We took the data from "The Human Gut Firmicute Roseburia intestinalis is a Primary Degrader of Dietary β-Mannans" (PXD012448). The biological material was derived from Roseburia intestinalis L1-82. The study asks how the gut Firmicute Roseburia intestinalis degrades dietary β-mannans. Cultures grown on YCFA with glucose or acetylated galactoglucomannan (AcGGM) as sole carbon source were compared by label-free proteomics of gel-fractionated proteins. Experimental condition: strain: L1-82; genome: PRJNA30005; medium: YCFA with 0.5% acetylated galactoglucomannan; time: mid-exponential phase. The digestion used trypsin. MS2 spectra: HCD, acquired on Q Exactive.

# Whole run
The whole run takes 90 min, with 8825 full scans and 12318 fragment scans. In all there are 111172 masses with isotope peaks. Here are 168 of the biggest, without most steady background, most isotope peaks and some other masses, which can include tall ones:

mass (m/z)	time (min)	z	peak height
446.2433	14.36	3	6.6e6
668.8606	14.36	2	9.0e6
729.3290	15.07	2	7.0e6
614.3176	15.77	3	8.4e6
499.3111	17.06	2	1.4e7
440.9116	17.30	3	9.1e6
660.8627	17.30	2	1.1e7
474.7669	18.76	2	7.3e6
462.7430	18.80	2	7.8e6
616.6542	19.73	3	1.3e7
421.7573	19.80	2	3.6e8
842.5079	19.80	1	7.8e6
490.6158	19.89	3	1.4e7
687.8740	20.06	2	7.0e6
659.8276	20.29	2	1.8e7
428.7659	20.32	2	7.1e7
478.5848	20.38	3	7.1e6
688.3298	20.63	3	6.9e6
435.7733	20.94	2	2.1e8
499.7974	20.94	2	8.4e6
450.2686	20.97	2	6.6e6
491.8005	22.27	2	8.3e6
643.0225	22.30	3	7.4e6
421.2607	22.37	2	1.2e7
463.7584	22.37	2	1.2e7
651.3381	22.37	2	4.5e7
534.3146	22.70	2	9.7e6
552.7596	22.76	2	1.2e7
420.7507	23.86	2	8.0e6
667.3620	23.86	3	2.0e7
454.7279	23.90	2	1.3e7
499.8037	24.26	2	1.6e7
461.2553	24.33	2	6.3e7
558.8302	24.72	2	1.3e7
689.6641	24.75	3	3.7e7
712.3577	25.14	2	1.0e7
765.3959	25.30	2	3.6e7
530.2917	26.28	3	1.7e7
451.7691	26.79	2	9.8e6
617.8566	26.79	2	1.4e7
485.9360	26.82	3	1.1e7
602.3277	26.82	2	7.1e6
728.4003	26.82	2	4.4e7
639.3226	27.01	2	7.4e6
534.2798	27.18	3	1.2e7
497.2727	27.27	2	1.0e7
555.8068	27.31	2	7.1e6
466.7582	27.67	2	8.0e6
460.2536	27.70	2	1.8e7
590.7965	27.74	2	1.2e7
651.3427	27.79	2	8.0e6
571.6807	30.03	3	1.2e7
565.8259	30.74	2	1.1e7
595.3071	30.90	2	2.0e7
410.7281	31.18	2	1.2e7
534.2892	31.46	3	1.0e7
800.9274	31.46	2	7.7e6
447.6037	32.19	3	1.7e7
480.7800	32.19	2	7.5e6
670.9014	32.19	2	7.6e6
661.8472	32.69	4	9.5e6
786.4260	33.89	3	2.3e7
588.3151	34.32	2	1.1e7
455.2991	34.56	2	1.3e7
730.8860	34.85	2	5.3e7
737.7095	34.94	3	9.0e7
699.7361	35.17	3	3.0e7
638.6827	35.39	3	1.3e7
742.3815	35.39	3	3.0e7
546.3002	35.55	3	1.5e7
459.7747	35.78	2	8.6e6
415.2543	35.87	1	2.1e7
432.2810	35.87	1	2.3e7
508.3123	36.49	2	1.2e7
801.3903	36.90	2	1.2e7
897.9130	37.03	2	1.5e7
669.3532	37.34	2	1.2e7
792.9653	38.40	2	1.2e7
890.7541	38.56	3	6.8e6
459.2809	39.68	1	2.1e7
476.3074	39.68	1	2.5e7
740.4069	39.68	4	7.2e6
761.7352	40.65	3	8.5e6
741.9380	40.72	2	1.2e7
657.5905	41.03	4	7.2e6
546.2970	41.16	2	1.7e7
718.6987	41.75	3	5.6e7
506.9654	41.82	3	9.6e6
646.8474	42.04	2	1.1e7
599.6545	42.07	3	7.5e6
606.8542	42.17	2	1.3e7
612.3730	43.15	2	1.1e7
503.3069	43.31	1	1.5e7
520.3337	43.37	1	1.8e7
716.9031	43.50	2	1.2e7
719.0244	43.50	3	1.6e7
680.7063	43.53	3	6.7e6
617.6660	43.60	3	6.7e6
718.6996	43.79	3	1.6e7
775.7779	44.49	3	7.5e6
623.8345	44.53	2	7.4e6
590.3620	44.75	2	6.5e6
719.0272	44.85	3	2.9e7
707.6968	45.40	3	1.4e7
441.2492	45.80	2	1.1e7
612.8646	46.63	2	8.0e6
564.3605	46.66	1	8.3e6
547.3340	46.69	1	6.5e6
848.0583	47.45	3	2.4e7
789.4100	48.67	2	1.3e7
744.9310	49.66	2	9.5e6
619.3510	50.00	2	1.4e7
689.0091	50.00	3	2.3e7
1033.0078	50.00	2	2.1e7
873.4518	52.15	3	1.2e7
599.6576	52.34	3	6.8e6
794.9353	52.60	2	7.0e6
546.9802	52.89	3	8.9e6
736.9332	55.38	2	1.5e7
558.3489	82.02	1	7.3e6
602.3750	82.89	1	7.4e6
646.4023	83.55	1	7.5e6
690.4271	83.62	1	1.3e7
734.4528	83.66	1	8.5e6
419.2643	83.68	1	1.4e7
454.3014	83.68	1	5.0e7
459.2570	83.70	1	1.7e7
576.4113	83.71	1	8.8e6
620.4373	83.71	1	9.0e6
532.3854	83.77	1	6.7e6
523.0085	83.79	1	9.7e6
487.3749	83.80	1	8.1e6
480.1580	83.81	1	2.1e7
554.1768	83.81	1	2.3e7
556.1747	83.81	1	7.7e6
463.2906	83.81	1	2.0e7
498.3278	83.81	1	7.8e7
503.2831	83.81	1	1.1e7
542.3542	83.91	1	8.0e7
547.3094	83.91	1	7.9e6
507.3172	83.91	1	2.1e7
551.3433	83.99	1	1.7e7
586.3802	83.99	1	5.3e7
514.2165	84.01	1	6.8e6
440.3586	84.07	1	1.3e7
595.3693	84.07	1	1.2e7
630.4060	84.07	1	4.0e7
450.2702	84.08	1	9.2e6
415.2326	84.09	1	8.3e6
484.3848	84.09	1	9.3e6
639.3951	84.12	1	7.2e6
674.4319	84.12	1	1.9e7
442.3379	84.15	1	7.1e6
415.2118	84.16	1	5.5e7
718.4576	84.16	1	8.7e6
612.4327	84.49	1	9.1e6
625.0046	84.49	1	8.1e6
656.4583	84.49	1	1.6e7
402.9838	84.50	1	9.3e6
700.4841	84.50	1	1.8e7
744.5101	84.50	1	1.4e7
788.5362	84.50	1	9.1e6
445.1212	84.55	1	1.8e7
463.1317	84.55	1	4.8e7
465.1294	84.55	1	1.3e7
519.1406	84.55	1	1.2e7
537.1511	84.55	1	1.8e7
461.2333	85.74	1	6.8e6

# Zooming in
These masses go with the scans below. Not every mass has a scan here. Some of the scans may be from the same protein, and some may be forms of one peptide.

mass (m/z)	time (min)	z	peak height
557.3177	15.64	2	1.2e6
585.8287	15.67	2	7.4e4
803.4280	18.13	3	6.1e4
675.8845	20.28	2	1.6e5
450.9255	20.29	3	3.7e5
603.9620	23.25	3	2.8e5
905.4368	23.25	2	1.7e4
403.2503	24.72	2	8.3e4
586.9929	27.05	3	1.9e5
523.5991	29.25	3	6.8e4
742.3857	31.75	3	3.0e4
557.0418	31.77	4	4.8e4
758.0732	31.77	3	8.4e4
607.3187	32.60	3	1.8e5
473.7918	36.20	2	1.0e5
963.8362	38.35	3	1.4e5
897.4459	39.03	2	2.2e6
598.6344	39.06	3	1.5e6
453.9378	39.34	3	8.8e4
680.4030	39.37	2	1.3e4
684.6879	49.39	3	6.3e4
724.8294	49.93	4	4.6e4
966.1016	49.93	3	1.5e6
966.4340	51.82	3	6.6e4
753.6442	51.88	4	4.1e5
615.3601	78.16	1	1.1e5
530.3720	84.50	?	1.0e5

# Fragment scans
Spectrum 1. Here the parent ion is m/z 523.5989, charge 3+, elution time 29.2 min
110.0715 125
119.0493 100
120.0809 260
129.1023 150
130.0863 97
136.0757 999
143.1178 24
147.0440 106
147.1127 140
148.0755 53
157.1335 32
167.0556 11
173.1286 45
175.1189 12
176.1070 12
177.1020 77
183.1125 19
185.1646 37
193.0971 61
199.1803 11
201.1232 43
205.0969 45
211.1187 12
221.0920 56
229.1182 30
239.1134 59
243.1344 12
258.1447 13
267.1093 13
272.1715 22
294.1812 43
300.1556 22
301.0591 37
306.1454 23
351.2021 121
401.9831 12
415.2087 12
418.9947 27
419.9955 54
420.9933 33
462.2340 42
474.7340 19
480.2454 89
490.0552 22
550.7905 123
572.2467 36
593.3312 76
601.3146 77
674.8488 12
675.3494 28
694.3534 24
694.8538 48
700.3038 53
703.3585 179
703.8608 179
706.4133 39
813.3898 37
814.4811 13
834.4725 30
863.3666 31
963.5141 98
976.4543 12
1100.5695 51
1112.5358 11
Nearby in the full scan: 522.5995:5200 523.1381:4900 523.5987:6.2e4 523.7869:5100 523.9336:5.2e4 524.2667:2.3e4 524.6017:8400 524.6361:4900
Top hit: YGFTHEQIIEGFK [0.99]
Source protein: Diaminopimelate decarboxylase (lysA, A0AAQ2U997)
Ion assignments:
imm Y 136.08
imm F 120.08
y12++ iso1 703.86
y12++ 703.36
y1-H2O 129.10
y1 147.11
imm H 110.07
y9++ 550.79
y3 351.20
y8 963.51
y1-NH3 130.09
y4 480.25
internal GF-CO 177.10
y10++ 601.31
y5 593.33
a2 193.10
internal TH 239.11
b2 221.09
y9 1100.57
internal GF 205.10
y2 294.18
y4-H2O 462.23
y6 706.41
b7 863.37
y7 834.47
y12-H2O++ 694.35
internal GFT 306.15
internal IEG 300.16
internal HE 267.11
y11++ 674.85
y3++ 176.11
internal IE 243.13
b8 976.45
internal TH-CO 211.12

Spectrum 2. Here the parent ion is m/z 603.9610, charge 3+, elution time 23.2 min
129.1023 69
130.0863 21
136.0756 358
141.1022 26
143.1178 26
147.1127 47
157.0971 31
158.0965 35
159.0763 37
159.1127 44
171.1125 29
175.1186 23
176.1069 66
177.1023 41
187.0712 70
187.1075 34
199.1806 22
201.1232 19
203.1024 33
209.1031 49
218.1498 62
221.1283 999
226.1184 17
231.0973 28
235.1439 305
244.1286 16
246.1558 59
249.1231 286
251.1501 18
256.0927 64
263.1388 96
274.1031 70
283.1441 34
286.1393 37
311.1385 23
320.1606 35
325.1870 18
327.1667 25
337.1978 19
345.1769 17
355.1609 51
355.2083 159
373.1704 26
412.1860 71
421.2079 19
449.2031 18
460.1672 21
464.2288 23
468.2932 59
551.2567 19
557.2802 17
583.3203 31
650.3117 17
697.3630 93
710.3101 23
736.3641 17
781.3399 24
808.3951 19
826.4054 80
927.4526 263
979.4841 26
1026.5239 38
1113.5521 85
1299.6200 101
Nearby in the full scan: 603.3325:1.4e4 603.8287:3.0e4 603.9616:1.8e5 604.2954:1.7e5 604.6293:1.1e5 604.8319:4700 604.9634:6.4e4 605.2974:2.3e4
Top hit: TFYVGESVTENDIHAK [0.99]
Source protein: Acid shock protein (RIL182_00862, C7GDW1)
Ion assignments:
a2 221.13
imm Y 136.08
internal YV-CO 235.14
b2 249.12
y8 927.45
y3 355.21
y12 1299.62
internal YV 263.14
y6 697.36
y10 1113.55
y7 826.41
b3 412.19
internal GES 274.10
internal GE 187.07
y1-H2O 129.10
internal GES-H2O 256.09
y2 218.15
y4 468.29
internal HA 209.10
y1 147.11
internal SV-CO 159.11
y9 1026.52
internal VGE 286.14
internal GE-CO 159.08
internal YVG 320.16
internal SV 187.11
internal FY-CO 283.14
internal TE-CO 203.10
y5 583.32
internal VG 157.10
internal TE 231.10
internal VGES 373.17
internal FY 311.14
y8++ 464.23
internal TEND 460.17
y1-NH3 130.09
y3-H2O 337.20
y2-NH3 201.12
y7-H2O 808.40
internal IH 251.15
internal YVGE 449.20
y12++ 650.31
y10++ 557.28

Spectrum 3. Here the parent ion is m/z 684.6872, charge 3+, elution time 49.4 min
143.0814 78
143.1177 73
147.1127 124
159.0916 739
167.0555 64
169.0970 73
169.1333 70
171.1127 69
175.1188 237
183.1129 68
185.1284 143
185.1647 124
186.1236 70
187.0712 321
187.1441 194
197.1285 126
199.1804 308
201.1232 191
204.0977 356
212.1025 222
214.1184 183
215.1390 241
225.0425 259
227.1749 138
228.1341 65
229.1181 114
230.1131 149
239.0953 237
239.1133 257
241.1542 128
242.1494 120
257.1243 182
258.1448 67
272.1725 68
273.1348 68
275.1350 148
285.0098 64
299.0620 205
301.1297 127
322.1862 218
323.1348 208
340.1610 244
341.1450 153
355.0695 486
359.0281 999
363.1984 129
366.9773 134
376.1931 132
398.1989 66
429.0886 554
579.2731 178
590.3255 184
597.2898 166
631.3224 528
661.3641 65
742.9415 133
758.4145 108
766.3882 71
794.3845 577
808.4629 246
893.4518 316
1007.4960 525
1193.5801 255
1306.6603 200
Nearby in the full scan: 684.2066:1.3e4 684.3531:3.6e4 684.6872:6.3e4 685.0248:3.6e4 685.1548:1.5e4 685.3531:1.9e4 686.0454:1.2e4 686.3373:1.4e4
Top hit: unidentified

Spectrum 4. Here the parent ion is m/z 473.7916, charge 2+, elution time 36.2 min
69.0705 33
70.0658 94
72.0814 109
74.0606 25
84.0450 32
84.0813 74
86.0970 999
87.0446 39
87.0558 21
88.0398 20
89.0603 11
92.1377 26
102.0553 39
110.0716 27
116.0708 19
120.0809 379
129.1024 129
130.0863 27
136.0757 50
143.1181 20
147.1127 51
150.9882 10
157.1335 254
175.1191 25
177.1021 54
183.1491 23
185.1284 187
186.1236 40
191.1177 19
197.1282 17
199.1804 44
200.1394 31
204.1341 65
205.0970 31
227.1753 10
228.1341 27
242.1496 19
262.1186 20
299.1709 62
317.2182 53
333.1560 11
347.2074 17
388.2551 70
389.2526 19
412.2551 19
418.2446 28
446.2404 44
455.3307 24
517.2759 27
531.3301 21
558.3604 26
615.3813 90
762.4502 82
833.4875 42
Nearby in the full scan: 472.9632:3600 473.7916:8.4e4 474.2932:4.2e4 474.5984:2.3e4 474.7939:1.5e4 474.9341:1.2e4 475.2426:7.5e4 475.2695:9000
Top hit: IAFGGIAIGK [0.99]
Source protein: a variant or close relative of Phosphoenolpyruvate-protein phosphotransferase (ptsP, C7G5X4)
Ion assignments:
imm L/I 86.10
imm F 120.08
a2 157.13
b2 185.13
y1-H2O 129.10
y7 615.38
y8 762.45
imm K-NH3 84.08
y4 388.26
y2 204.13
internal GGIA 299.17
internal FG-CO 177.10
y3 317.22
y1 147.11
b5 446.24
y9 833.49
y2-H2O 186.12
internal FG 205.10
a5 418.24
y1-NH3 130.09
internal GGI 228.13
y6 558.36
internal FGG 262.12
internal GIA 242.15
internal AFGG 333.16

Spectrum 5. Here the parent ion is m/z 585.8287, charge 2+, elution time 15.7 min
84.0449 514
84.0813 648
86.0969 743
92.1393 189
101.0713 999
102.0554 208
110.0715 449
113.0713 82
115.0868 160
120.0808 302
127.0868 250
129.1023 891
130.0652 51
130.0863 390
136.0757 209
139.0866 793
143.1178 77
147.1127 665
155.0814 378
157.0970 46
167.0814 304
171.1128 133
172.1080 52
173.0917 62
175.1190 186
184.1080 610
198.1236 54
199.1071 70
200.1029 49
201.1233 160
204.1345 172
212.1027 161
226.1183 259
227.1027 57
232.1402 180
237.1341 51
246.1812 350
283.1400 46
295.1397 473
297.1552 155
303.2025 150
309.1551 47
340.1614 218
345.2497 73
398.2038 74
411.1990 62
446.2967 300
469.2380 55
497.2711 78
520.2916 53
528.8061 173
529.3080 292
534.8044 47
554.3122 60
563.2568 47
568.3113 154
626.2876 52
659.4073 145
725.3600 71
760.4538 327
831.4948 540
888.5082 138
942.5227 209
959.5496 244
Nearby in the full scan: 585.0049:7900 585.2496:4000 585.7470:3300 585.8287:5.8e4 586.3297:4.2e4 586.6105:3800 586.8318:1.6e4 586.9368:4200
Top hit: (cam)-GPQATNVTVVK [0.85]
Source protein: Cold shock protein CspA (cspA_1, C7GDT1)
Ion assignments:
imm Q 101.07
y1-H2O 129.10
y1 147.11
imm K-NH3 84.08
a2 184.11
y8 831.49
imm Q-NH3 84.04
y1-NH3 130.09
y2 246.18
y7 760.45
y4 446.30
y9 959.55
b3 340.16
y9-NH3 942.52
y10++ 528.81
b2 212.10
internal PQA 297.16
y6 659.41
internal PQAT 398.20
y3 345.25
b7 725.36
b4 411.20
y10-NH3++ 520.29
b6 626.29

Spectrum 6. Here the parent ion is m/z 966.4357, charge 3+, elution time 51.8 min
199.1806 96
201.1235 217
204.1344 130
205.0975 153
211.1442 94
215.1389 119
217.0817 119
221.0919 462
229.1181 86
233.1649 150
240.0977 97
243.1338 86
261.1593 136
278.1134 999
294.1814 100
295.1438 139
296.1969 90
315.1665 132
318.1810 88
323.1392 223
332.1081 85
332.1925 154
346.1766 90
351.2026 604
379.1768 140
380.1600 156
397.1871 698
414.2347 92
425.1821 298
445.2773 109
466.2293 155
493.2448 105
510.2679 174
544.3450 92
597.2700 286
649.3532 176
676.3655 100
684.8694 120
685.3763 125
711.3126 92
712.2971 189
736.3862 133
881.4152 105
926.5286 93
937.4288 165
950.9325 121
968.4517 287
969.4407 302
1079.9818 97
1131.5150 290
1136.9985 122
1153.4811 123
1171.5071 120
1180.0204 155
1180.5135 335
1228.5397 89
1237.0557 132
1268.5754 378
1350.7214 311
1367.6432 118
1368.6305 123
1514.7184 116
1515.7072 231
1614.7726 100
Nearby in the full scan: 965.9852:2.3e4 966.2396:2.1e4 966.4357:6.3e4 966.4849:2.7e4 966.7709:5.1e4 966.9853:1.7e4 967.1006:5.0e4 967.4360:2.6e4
Top hit: GYGFISDEQGN(deam)DVFVHYSGLNMDGFK [0.80]
Source protein: Cold shock protein CspA (cspA_1, C7GDT1), if the peptide is right
Ion assignments:
b3 278.11
a4 397.19
y3 351.20
b2 221.09
y11 1268.58
y21++ 1180.51
b4 425.18
y10 1131.52
y9 968.45
y5 597.27
internal IS 201.12
y4 466.23
internal GF 205.10
internal FI-CO 233.16
internal FI 261.16
y22++ 1237.06
y20++ 1137.00
y17++ 950.93
y21-H2O++ 1171.51
y12 1367.64
y13 1514.72
y8 881.42
y2 294.18
y6 711.31
y22-NH3++ 1228.54
internal GFI 318.18
internal SDE 332.11

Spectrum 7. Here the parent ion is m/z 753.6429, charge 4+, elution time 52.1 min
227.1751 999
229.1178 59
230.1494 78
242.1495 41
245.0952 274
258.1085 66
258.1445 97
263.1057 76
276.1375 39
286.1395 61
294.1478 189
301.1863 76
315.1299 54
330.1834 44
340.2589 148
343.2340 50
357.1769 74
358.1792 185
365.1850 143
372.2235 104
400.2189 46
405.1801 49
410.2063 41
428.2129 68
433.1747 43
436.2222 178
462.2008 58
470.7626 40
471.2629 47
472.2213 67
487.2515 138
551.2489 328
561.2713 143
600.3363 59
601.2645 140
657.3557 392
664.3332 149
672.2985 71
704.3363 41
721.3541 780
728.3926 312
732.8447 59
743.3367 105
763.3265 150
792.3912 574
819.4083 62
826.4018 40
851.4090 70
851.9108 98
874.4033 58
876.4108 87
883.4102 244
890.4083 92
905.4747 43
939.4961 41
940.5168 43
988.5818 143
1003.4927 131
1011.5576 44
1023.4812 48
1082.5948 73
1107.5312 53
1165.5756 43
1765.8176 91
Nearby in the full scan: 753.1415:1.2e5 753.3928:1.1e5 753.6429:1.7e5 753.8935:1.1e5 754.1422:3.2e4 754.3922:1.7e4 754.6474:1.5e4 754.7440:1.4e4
Top hit: unassigned

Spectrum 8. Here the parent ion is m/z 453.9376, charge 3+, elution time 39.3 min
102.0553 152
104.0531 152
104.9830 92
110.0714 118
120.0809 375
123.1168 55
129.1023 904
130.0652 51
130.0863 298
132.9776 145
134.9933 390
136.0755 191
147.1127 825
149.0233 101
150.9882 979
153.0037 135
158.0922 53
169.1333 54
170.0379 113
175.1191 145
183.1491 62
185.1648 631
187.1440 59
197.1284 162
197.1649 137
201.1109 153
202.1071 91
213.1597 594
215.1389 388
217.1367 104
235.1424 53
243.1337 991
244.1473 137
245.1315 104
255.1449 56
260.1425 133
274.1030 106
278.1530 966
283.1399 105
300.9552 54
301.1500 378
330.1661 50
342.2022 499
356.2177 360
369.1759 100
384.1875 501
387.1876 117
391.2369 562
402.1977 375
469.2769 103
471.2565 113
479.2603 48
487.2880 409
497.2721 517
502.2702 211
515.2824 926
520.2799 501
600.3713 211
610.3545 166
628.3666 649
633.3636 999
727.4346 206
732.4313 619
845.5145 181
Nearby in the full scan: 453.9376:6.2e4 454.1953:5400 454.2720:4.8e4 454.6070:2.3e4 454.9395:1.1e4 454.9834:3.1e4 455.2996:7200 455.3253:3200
Top hit: KGDTILVLEIMK [0.99]
Source protein: Biotin-requiring enzyme (RIL182_02106, C7GDI7)
Ion assignments:
y5 633.36
internal LE 243.13
y2 278.15
b5 515.28
y1-H2O 129.10
y1 147.11
b6 628.37
internal LV-CO 185.16
y6 732.43
internal LV 213.16
y3 391.24
b5-H2O 497.27
b4-H2O 384.19
y4 520.28
internal VLE 342.20
a5 487.29
internal TI 215.14
b3 301.15
b4 402.20
internal LEI 356.22
y1-NH3 130.09
y4-H2O 502.27
a6 600.37
b7 727.43
y7 845.51
b6-H2O 610.35
internal TI-H2O 197.13
imm E 102.06
imm M 104.05
y2-H2O 260.14
internal GDTI 387.19
internal GDT 274.10
b3-H2O 283.14
internal IM 245.13
internal IM-CO 217.14
internal TI-CO 187.14
internal DTI 330.17

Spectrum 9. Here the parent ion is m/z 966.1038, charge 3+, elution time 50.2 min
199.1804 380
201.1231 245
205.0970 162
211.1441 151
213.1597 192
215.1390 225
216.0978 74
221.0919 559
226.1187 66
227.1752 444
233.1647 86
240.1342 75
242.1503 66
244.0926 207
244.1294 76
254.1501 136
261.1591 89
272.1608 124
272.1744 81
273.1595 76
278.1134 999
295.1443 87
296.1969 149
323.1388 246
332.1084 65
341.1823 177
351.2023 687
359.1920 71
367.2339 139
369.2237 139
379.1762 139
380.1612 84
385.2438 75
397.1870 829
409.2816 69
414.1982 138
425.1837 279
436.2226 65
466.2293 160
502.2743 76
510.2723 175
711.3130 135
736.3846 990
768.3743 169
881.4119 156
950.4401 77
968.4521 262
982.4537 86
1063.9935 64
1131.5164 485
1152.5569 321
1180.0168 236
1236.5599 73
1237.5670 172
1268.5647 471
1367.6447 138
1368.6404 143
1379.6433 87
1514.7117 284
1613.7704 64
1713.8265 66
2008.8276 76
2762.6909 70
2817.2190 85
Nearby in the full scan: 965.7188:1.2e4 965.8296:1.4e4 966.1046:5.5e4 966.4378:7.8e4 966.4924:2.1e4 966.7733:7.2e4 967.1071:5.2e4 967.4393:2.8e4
Top hit: GYGFISDEQGNDVFVHYSGLNMDGFK [0.99]
Source protein: Cold shock protein CspA (cspA_1, C7GDT1)
Ion assignments:
b3 278.11
a4 397.19
y3 351.20
b2 221.09
y10 1131.52
y11 1268.56
y13 1514.71
b4 425.18
y9 968.45
y21++ 1180.02
y4 466.23
y8 881.41
y12 iso1 1368.64
y12 1367.64
y6 711.31
y17++ 950.44
y22++ 1236.56
internal SDE 332.11
y14 1613.77

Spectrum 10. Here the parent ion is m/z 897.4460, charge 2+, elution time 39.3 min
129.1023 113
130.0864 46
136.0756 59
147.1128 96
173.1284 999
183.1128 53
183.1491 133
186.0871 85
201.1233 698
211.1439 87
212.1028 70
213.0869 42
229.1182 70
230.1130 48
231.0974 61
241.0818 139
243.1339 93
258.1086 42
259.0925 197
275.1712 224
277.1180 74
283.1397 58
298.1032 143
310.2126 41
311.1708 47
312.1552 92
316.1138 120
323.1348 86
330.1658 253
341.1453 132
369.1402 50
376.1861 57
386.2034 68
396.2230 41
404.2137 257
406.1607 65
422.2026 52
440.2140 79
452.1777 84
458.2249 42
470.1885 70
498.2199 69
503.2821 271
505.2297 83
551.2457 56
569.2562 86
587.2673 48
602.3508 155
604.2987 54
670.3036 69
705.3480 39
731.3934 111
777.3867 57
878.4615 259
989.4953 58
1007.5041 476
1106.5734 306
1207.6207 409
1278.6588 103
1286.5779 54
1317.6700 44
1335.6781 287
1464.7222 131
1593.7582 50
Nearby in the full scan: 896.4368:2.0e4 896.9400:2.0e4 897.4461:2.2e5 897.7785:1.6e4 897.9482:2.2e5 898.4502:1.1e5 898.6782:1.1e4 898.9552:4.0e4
Top hit: SLEEGATVEFEVVEGAK [0.99]
Source protein: Cold shock protein CspA (cspA_1, C7GDT1)
Ion assignments:
a2 173.13
b2 201.12
y9 1007.50
y11 1207.62
y10 1106.57
y13 1335.68
y5 503.28
y8 878.46
y4 404.21
b3 330.17
y3 275.17
internal EE 259.09
y6 602.35
internal EEG-H2O 298.10
internal EE-H2O 241.08
y14 1464.72
internal EEG 316.11
y1-H2O 129.10
y7 731.39
y12 1278.66
y1 147.11
internal LE 243.13
b3-H2O 312.16
b6-H2O 569.26
internal VEFE 505.23
internal EF 277.12
internal GAT-H2O 212.10
internal VE 229.12
b7-H2O 670.30
b5-H2O 498.22
y4-H2O 386.20
internal EFE 406.16
internal EE-CO 231.10
y9-H2O 989.50
internal VEF 376.19
b2-H2O 183.11
y15 1593.76
b6 587.27
internal GAT 230.11
y1-NH3 130.09
y13-H2O 1317.67
internal EGA 258.11

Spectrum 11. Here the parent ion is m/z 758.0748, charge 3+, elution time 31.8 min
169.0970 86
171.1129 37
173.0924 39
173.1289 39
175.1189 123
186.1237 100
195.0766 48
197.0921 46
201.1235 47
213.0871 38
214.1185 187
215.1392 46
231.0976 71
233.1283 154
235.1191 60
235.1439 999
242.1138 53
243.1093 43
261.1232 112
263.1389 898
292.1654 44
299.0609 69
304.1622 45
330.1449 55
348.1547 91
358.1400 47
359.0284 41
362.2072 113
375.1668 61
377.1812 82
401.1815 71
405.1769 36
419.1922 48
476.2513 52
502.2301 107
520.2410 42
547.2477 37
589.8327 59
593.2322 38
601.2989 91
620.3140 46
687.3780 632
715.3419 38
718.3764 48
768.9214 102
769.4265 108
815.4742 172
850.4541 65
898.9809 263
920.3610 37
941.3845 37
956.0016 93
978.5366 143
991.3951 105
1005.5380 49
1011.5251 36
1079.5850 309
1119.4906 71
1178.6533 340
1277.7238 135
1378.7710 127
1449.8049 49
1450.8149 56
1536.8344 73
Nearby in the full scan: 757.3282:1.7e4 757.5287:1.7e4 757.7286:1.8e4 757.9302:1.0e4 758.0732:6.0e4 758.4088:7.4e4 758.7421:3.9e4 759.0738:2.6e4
Top hit: VYVNPYSATVVTYKPGSALSR [0.99]
Source protein: Bacterial group 2 Ig-like protein (RIL182_01688, C7GC79)
Ion assignments:
a2 235.14
b2 263.14
y7 687.38
y11 1178.65
y10 1079.59
y17++ 898.98
internal VN 214.12
y8 815.47
internal PY-CO 233.13
y9 978.54
y12 1277.72
y13 1378.77
y1 175.12
b3 362.21
internal PY 261.12
y15++ iso1 769.43
y15++ 768.92
internal VN-CO 186.12
y18++ 956.00
internal PYS 348.15
internal YVN 377.18
y15 1536.83
y16++ 850.45
internal NPY 375.17
y11++ 589.83
y14 iso1 1450.81
internal PYS-H2O 330.14
internal PGS 242.11
b4 476.25
y14 1449.80
y19++ 1005.54
internal PYSA 419.19
internal TV 201.12
internal YK 292.17
internal PYSAT 520.24
internal AT 173.09
internal TV-CO 173.13

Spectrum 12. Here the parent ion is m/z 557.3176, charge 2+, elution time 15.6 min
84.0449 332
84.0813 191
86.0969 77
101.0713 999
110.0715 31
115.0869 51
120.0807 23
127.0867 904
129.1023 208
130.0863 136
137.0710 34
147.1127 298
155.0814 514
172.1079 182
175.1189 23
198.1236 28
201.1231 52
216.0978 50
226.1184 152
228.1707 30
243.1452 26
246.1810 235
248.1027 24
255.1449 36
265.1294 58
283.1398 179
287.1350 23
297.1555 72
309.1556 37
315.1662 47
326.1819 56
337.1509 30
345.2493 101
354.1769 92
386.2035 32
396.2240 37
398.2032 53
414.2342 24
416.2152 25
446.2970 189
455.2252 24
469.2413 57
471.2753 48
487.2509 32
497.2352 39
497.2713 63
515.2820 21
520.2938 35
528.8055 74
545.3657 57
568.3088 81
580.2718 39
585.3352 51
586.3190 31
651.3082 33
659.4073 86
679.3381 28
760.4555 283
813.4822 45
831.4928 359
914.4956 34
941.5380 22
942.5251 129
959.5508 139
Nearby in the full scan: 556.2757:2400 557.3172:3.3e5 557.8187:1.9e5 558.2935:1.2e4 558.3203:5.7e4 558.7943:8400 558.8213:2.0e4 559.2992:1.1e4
Against scan 5, the neutral mass is about 57.02 Da lighter. Shared peaks include scan 5's y2, y3, y4, y6, y7, y8, y9 and y10++. Moved by the same mass: scan 5's b2 to 155.08, b3 to 283.14, b4 to 354.18.
Top hit: GPQATNVTVVK [0.99]
Source protein: Cold shock protein CspA (cspA_1, C7GDT1)
Ion assignments:
imm Q 101.07
a2 127.09
b2 155.08
y8 831.49
imm Q-NH3 84.04
y1 147.11
y7 760.46
y2 246.18
y1-H2O 129.10
imm K-NH3 84.08
y4 446.30
b3 283.14
internal PQ 226.12
y9 959.55
y1-NH3 130.09
y9-NH3 942.53
y3 345.25
b4 354.18
y6 659.41
y10++ 528.81
internal PQA 297.16
b3-H2O 265.13
y5 545.37
a4 326.18
internal PQAT 398.20
internal VT 201.12
internal TN 216.10
y9-H2O++ 471.28
internal TNV 315.17
y8-H2O 813.48
a3 255.14
y10-NH3++ 520.29
b2-H2O 137.07
b7-NH3 651.31
internal ATNV 386.20
b4-NH3 337.15
y2-H2O 228.17
internal PQ-CO 198.12
internal TNVT 416.22
b5 455.23
internal NVTV 414.23
internal ATN 287.14
y9-H2O 941.54

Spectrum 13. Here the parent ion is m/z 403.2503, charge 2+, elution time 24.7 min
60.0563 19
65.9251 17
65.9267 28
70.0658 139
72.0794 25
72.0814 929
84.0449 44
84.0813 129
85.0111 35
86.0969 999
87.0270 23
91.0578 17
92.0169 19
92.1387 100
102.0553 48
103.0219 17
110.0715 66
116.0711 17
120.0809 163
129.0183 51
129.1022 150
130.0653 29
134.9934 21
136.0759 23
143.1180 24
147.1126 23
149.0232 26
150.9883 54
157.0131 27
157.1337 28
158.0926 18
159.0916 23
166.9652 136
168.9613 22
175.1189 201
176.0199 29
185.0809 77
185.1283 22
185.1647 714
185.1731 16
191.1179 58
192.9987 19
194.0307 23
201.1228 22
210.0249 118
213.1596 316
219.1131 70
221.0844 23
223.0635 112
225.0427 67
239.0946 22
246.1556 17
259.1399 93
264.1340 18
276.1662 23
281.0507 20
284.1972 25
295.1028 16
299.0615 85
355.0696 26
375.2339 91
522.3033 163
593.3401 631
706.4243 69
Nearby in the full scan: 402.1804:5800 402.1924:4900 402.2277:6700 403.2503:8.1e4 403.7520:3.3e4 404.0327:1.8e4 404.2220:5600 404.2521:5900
Top hit: VLAFVTR [0.99]
Source protein: Phosphoenolpyruvate-protein phosphotransferase (ptsP, C7G5X4)
Ion assignments:
imm L/I 86.10
imm V 72.08
a2 185.16
y5 593.34
b2 213.16
y1 175.12
imm F 120.08
y4 522.30
y2-NH3 259.14
y3 375.23
internal AF 219.11
y6 706.42
internal AF-CO 191.12
internal LA-CO 157.13
b3 284.20
y2 276.17
internal LA 185.13
internal VT 201.12
y1-NH3 158.09

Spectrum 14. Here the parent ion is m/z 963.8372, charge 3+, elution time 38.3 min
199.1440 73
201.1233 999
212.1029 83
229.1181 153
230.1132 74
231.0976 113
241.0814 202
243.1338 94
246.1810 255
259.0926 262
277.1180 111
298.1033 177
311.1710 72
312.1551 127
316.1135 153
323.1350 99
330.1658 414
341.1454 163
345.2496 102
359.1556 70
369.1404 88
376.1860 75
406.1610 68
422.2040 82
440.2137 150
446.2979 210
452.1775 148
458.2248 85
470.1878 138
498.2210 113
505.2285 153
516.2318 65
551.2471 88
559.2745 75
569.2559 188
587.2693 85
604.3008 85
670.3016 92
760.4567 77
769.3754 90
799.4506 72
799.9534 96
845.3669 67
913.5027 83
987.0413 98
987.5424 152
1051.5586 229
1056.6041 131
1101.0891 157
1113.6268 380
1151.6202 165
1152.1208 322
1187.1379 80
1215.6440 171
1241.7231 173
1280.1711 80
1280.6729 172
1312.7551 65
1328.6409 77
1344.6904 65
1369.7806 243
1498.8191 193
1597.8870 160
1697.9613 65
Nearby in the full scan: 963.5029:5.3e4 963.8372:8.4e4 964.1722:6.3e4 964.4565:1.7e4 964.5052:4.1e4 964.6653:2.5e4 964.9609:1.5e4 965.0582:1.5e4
Top hit: SLEEGATVEFEVVEGAKGPQATNVTVVK selected as M+1 [0.99]
Source protein: Cold shock protein CspA (cspA_1, C7GDT1)
Ion assignments:
b2 201.12
b3 330.17
y11 1113.63
y22++ iso1 1152.12
internal EE 259.09
y2 246.18
y14 1369.78
y20++ 1051.56
y4 446.30
internal EE-H2O 241.08
y15 1498.82
b6-H2O 569.26
internal EEG-H2O 298.10
y12 1241.72
y25++ iso1 1280.67
y24++ 1215.64
y22++ 1151.62
y16 1597.89
y21++ 1101.09
internal VE 229.12
internal EEG 316.11
internal VEFE 505.23
y19++ iso1 987.54
y10 1056.60
b3-H2O 312.16
internal EE-CO 231.10
b5-H2O 498.22
internal EF 277.12
y3 345.25
y19++ 987.04
y16++ iso1 799.95
internal LE 243.13
b7-H2O 670.30
b8-H2O 769.38
b6 587.27
y18++ 913.50
internal GAT-H2O 212.10
y23++ 1187.14
y25++ 1280.17
y7 760.46
internal VEF 376.19
a6 559.27
internal GAT 230.11
internal VV 199.14
y16++ 799.45
internal EGAT 359.16
internal EFE 406.16
b5 516.23
y13 1312.76
y26++ 1344.69

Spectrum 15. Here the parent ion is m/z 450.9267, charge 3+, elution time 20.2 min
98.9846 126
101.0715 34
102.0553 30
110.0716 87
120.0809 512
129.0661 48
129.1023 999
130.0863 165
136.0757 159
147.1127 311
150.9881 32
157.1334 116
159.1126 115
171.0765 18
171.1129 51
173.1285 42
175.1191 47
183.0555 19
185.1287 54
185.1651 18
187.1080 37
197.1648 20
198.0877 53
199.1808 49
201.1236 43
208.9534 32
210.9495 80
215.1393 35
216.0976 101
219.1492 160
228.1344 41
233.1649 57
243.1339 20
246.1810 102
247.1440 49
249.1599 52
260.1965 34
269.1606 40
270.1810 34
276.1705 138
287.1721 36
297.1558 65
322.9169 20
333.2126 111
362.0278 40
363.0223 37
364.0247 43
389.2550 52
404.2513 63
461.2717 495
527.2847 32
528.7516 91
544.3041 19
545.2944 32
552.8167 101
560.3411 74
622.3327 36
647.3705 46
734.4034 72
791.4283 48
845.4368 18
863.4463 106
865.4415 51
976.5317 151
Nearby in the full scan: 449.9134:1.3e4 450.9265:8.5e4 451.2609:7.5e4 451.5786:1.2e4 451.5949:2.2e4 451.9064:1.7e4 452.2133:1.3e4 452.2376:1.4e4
Top hit: VFKIESSVGASVK [0.99]
Source protein: Biotin-requiring enzyme (RIL182_02106, C7GDI7)
Ion assignments:
y1-H2O 129.10
imm F 120.08
y5 461.27
y1 147.11
y1-NH3 130.09
a2 219.15
y10 976.53
internal FK 276.17
internal SV-CO 159.11
y3 333.21
y9 863.45
y2 246.18
internal GAS 216.10
y11++ 552.82
y6 560.34
y8 734.40
y4 404.25
internal GAS-H2O 198.09
internal FKI 389.26
b2 247.14
b7 791.43
internal GA 129.07
y7 647.37
internal VGA 228.13
internal SV 187.11
internal IE-CO 215.14
internal GA-CO 101.07
imm E 102.06
internal IE 243.13
y11-NH3++ 544.30
y9-H2O 845.44

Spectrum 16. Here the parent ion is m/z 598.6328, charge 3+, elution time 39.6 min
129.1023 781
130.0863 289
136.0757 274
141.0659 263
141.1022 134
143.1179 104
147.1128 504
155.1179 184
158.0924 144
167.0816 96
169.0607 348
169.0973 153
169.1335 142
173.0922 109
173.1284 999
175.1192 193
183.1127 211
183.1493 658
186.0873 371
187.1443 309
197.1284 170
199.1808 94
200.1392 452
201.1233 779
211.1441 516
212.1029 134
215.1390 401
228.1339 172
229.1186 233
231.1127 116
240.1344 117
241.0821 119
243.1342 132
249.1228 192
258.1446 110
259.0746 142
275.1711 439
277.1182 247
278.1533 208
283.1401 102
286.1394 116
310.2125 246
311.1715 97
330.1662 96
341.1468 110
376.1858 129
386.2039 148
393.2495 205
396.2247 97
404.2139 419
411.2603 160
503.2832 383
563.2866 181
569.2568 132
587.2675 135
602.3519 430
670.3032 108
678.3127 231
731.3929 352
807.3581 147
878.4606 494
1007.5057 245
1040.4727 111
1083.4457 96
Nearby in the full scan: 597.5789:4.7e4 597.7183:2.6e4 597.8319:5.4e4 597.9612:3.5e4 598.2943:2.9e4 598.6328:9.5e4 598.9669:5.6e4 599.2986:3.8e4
Same neutral mass as scan 10, at another charge and at about the same time. Shared peaks include scan 10's y1, y3, y4, y5, y6, y7, y8 and y9.
Top hit: SLEEGATVEFEVVEGAK [0.99]
Source protein: Cold shock protein CspA (cspA_1, C7GDT1)
Ion assignments:
a2 173.13
y1-H2O 129.10
b2 201.12
y1 147.11
y8 878.46
y2-H2O 200.14
y3 275.17
y6 602.35
y4 404.21
y5 503.28
y7 731.39
y1-NH3 130.09
y9 1007.51
b2-H2O 183.11
y4-H2O 386.20
b6 587.27
b6-H2O 569.26
internal VEF 376.19
internal VEG 286.14
y3-NH3 258.14
b7-H2O 670.30
b3 330.17

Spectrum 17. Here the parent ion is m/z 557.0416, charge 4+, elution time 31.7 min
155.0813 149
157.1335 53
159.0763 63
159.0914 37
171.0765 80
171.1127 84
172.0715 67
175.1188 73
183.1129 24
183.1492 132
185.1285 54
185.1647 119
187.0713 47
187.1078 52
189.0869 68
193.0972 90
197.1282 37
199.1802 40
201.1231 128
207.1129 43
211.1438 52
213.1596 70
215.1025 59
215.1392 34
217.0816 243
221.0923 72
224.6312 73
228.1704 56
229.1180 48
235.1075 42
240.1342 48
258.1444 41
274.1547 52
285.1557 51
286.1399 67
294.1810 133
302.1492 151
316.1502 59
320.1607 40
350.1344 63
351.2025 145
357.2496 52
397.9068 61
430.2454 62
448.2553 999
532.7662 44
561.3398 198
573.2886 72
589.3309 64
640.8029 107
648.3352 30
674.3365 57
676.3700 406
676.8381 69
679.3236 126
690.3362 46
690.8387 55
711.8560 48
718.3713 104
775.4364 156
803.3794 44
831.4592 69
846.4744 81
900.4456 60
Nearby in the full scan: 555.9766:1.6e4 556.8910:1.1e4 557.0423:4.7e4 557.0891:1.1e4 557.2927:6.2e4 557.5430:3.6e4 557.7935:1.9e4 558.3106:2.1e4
Top hit: TDVKETEKGYEVAVDLPGFK [0.99]
Source protein: Acid shock protein (RIL182_00862, C7GDW1)
Ion assignments:
y4 448.26
y6 676.37
b2 217.08
y5 561.34
y7 775.44
internal PGF 302.15
internal PG 155.08
y3 351.20
y2 294.18
internal LP-CO 183.15
internal EV-CO 201.12
b11++ 640.80
internal GY-CO 193.10
internal VA 171.11
y8 846.47
y4++ 224.63
b5 573.29
internal GY 221.09
a2 189.09
internal AVD 286.14
internal GYE 350.13
y4-H2O 430.25
internal DV 215.10
b3 316.15
b6 674.34
internal VK 228.17
b12++ iso1 690.84
internal LP 211.14
internal DV-CO 187.11
internal KE-H2O 240.13
internal EV 229.12
b12++ 690.34
b7 803.38
internal KE 258.14

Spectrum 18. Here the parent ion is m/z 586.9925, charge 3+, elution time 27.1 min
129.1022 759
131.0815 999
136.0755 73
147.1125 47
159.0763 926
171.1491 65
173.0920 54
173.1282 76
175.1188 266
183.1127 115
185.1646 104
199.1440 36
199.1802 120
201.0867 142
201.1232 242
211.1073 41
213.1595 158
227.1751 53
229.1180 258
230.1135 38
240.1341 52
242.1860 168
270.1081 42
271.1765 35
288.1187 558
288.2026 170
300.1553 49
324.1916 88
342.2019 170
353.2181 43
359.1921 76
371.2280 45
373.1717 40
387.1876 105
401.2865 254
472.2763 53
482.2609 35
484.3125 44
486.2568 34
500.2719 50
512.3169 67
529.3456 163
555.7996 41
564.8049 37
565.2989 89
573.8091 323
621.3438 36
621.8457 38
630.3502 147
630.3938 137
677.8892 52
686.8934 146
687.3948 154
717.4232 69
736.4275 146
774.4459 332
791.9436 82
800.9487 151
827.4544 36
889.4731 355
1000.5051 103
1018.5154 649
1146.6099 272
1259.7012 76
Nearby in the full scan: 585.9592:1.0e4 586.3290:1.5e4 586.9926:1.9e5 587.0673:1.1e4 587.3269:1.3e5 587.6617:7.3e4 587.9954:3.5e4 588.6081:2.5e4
Top hit: SAEVLLKEDGSTQLIR [0.99]
Source protein: Diaminopimelate decarboxylase (lysA, A0AAQ2U997)
Ion assignments:
a2 131.08
b2 159.08
y9 1018.52
b3 288.12
y8 889.47
y7 774.45
y10++ 573.81
y10 1146.61
y1 175.12
internal EV 229.12
y3 401.29
internal EV-CO 201.12
y2 288.20
internal EVL 342.20
internal LK 242.19
y4 529.35
internal VL 213.16
y12++ iso1 687.39
y14++ 800.95
y11++ 630.35
y13++ 736.43
y12++ 686.89
internal AE 201.09
y5 630.39
internal LL-CO 199.18
b4 387.19
internal VL-CO 185.16
y9-H2O 1000.51
internal EVL-H2O 324.19
y14-H2O++ 791.94
y11 1259.70
a4 359.19
y6 717.42
y4-NH3 512.32
internal AE-CO 173.09
internal LL 227.18
a5 472.28
y12-H2O++ 677.89
b5 500.27
internal AEV 300.16
b7++ 371.23
internal LLKE 484.31
b3-H2O 270.11
internal EV-H2O 211.11
internal KED 373.17
internal TQ 230.11
y11-H2O++ iso1 621.85
y10-H2O++ 564.80
y11-H2O++ 621.34
y15-H2O++ 827.45
b5-H2O 482.26
y2-NH3 271.18
internal LKED 486.26

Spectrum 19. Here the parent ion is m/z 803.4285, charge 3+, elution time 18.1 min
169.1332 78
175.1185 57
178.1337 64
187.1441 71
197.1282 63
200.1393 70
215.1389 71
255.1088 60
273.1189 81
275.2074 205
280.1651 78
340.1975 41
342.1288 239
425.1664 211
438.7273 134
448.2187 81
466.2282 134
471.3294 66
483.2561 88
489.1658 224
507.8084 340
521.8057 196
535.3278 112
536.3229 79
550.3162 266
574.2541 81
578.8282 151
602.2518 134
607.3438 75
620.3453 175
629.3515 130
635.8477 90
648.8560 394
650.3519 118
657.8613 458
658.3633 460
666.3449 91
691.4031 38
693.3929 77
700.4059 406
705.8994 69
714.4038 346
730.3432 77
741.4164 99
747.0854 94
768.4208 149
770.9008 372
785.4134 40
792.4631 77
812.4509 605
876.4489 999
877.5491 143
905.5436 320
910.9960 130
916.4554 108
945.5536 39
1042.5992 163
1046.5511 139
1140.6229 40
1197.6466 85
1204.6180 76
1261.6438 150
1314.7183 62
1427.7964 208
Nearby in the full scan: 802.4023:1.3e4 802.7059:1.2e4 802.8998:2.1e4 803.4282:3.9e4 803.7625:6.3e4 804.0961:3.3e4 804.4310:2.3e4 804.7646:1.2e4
Top hit: no reliable match

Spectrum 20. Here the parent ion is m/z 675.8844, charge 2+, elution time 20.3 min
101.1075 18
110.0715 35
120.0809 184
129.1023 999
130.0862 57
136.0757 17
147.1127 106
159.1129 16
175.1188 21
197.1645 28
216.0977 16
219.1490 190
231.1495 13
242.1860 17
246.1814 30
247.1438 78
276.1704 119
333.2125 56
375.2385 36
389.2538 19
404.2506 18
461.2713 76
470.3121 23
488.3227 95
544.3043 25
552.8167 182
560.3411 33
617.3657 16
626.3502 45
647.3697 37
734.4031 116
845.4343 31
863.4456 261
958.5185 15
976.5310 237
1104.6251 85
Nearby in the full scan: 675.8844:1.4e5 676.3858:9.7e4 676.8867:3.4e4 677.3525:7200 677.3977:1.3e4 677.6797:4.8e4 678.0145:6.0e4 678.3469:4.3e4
Same neutral mass as scan 15, in a different charge state and at about the same time. Recurring here: scan 15's y4, y5, y6, y7, y8, y9, y10 and y11++.
Top hit: VFKIESSVGASVK [0.99]
Source protein: Biotin-requiring enzyme (RIL182_02106, C7GDI7)
Ion assignments:
y1-H2O 129.10
y9 863.45
y10 976.53
a2 219.15
imm F 120.08
y11++ 552.82
internal FK 276.17
y8 734.40
y1 147.11
b4 488.32
y11 1104.63
b2 247.14
y5 461.27
y1-NH3 130.09
y3 333.21
y12++ 626.35
y7 647.37
b3 375.24
y6 560.34
y9-H2O 845.43
y2 246.18
y11-NH3++ 544.30
b4-H2O 470.31
internal FKI 389.25
y4 404.25
imm K 101.11
internal KI 242.19
b5 617.37
internal GAS 216.10
y10-H2O 958.52

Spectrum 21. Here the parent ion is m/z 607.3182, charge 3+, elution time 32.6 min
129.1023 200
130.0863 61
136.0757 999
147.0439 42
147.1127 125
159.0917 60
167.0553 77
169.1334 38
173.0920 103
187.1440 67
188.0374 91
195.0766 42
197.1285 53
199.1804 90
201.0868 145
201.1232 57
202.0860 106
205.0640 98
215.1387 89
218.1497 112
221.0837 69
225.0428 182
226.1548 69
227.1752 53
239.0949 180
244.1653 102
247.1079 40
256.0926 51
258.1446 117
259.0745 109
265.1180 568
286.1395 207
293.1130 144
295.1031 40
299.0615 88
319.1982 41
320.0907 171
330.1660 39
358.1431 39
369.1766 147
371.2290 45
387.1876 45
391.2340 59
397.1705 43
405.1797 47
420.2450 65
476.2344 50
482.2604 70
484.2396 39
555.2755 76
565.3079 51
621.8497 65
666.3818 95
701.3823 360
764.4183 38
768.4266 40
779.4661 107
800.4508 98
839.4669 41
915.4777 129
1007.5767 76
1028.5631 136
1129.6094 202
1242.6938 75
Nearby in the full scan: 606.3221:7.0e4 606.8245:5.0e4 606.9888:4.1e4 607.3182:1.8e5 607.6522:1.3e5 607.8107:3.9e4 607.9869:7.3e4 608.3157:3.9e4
Top hit: YEN(deam)GILTLDVPKEEAK [0.90]
Source protein: Acid shock protein (RIL182_00862, C7GDW1)
Ion assignments:
imm Y 136.08
a2 265.12
y6 701.38
internal N(deam)GI 286.14
y10 1129.61
y1-H2O 129.10
internal KEE-H2O 369.18
internal EA 201.09
b2 293.11
y9 1028.56
y8 915.48
y1 147.11
internal KE 258.14
y2 218.15
internal EA-CO 173.09
y7 800.45
internal IL-CO 199.18
internal LT 215.14
internal PKEEA 555.28
y11 1242.69
internal PK 226.15
internal LT-CO 187.14
y11++ 621.85
y1-NH3 130.09
y2-NH3 201.12
internal VP 197.13
internal IL 227.18
y10++ 565.31
y4 476.23
internal KEE 387.19
internal PKEE 484.24
y3-NH3 330.17
internal VP-CO 169.13
y14++ 764.42

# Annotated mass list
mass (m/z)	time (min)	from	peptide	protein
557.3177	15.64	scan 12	GPQATNVTVVK	Cold shock protein CspA (C7GDT1)
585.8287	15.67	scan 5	(cam)-GPQATNVTVVK	Cold shock protein CspA (C7GDT1)
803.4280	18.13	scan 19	unlabelled	-
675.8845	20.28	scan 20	VFKIESSVGASVK	Biotin-requiring enzyme (C7GDI7)
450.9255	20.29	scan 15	VFKIESSVGASVK	Biotin-requiring enzyme (C7GDI7)
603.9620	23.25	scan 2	TFYVGESVTENDIHAK	Acid shock protein (C7GDW1)
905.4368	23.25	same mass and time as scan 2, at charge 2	TFYVGESVTENDIHAK	Acid shock protein (C7GDW1)
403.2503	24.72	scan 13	VLAFVTR	ptsP
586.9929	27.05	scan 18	SAEVLLKEDGSTQLIR	lysA
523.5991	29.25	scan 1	YGFTHEQIIEGFK	lysA
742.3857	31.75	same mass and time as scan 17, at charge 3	TDVKETEKGYEVAVDLPGFK	Acid shock protein (C7GDW1)
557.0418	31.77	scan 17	TDVKETEKGYEVAVDLPGFK	Acid shock protein (C7GDW1)
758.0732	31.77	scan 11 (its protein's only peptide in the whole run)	VYVNPYSATVVTYKPGSALSR	Bacterial group 2 Ig-like protein (C7GC79) (rests on one peptide)
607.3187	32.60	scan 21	YEN(deam)GILTLDVPKEEAK	Acid shock protein (C7GDW1)
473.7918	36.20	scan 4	IAFGGIAIGK	a variant or close relative of ptsP
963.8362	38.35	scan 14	SLEEGATVEFEVVEGAKGPQATNVTVVK selected as M+1	Cold shock protein CspA (C7GDT1)
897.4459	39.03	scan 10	SLEEGATVEFEVVEGAK	Cold shock protein CspA (C7GDT1)
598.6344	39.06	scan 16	SLEEGATVEFEVVEGAK	Cold shock protein CspA (C7GDT1)
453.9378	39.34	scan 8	KGDTILVLEIMK	Biotin-requiring enzyme (C7GDI7)
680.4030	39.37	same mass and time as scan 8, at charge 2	KGDTILVLEIMK	Biotin-requiring enzyme (C7GDI7)
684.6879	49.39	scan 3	unlabelled	-
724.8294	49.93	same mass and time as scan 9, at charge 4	GYGFISDEQGNDVFVHYSGLNMDGFK	Cold shock protein CspA (C7GDT1)
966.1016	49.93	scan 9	GYGFISDEQGNDVFVHYSGLNMDGFK	Cold shock protein CspA (C7GDT1)
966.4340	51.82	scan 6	GYGFISDEQGN(deam)DVFVHYSGLNMDGFK (uncertain)	Cold shock protein CspA (C7GDT1), if the peptide is right
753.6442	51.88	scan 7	unlabelled	-
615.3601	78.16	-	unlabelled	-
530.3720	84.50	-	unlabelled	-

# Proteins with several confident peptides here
- Scans 1 and 18: 2 peptides of Diaminopimelate decarboxylase (lysA, A0AAQ2U997). These scans cover residues 163-175 and 385-400 of its 427 residues.
- Scans 2, 17 and 21: 3 peptides of Acid shock protein (RIL182_00862, C7GDW1). These scans cover residues 41-60 and 105-136 of its 148 residues.
- Scans 4 and 13: 2 peptides of Phosphoenolpyruvate-protein phosphotransferase (ptsP, C7G5X4) or of its close relatives.
- Scans 5, 9, 10, 12, 14 and 16: 4 peptides of Cold shock protein CspA (cspA_1, C7GDT1). These scans cover residues 14-67 of its 67 residues. Scan 6 may belong here too.
- Scans 8, 15 and 20: 2 peptides of Biotin-requiring enzyme (RIL182_02106, C7GDI7). These scans cover residues 64-88 of its 123 residues.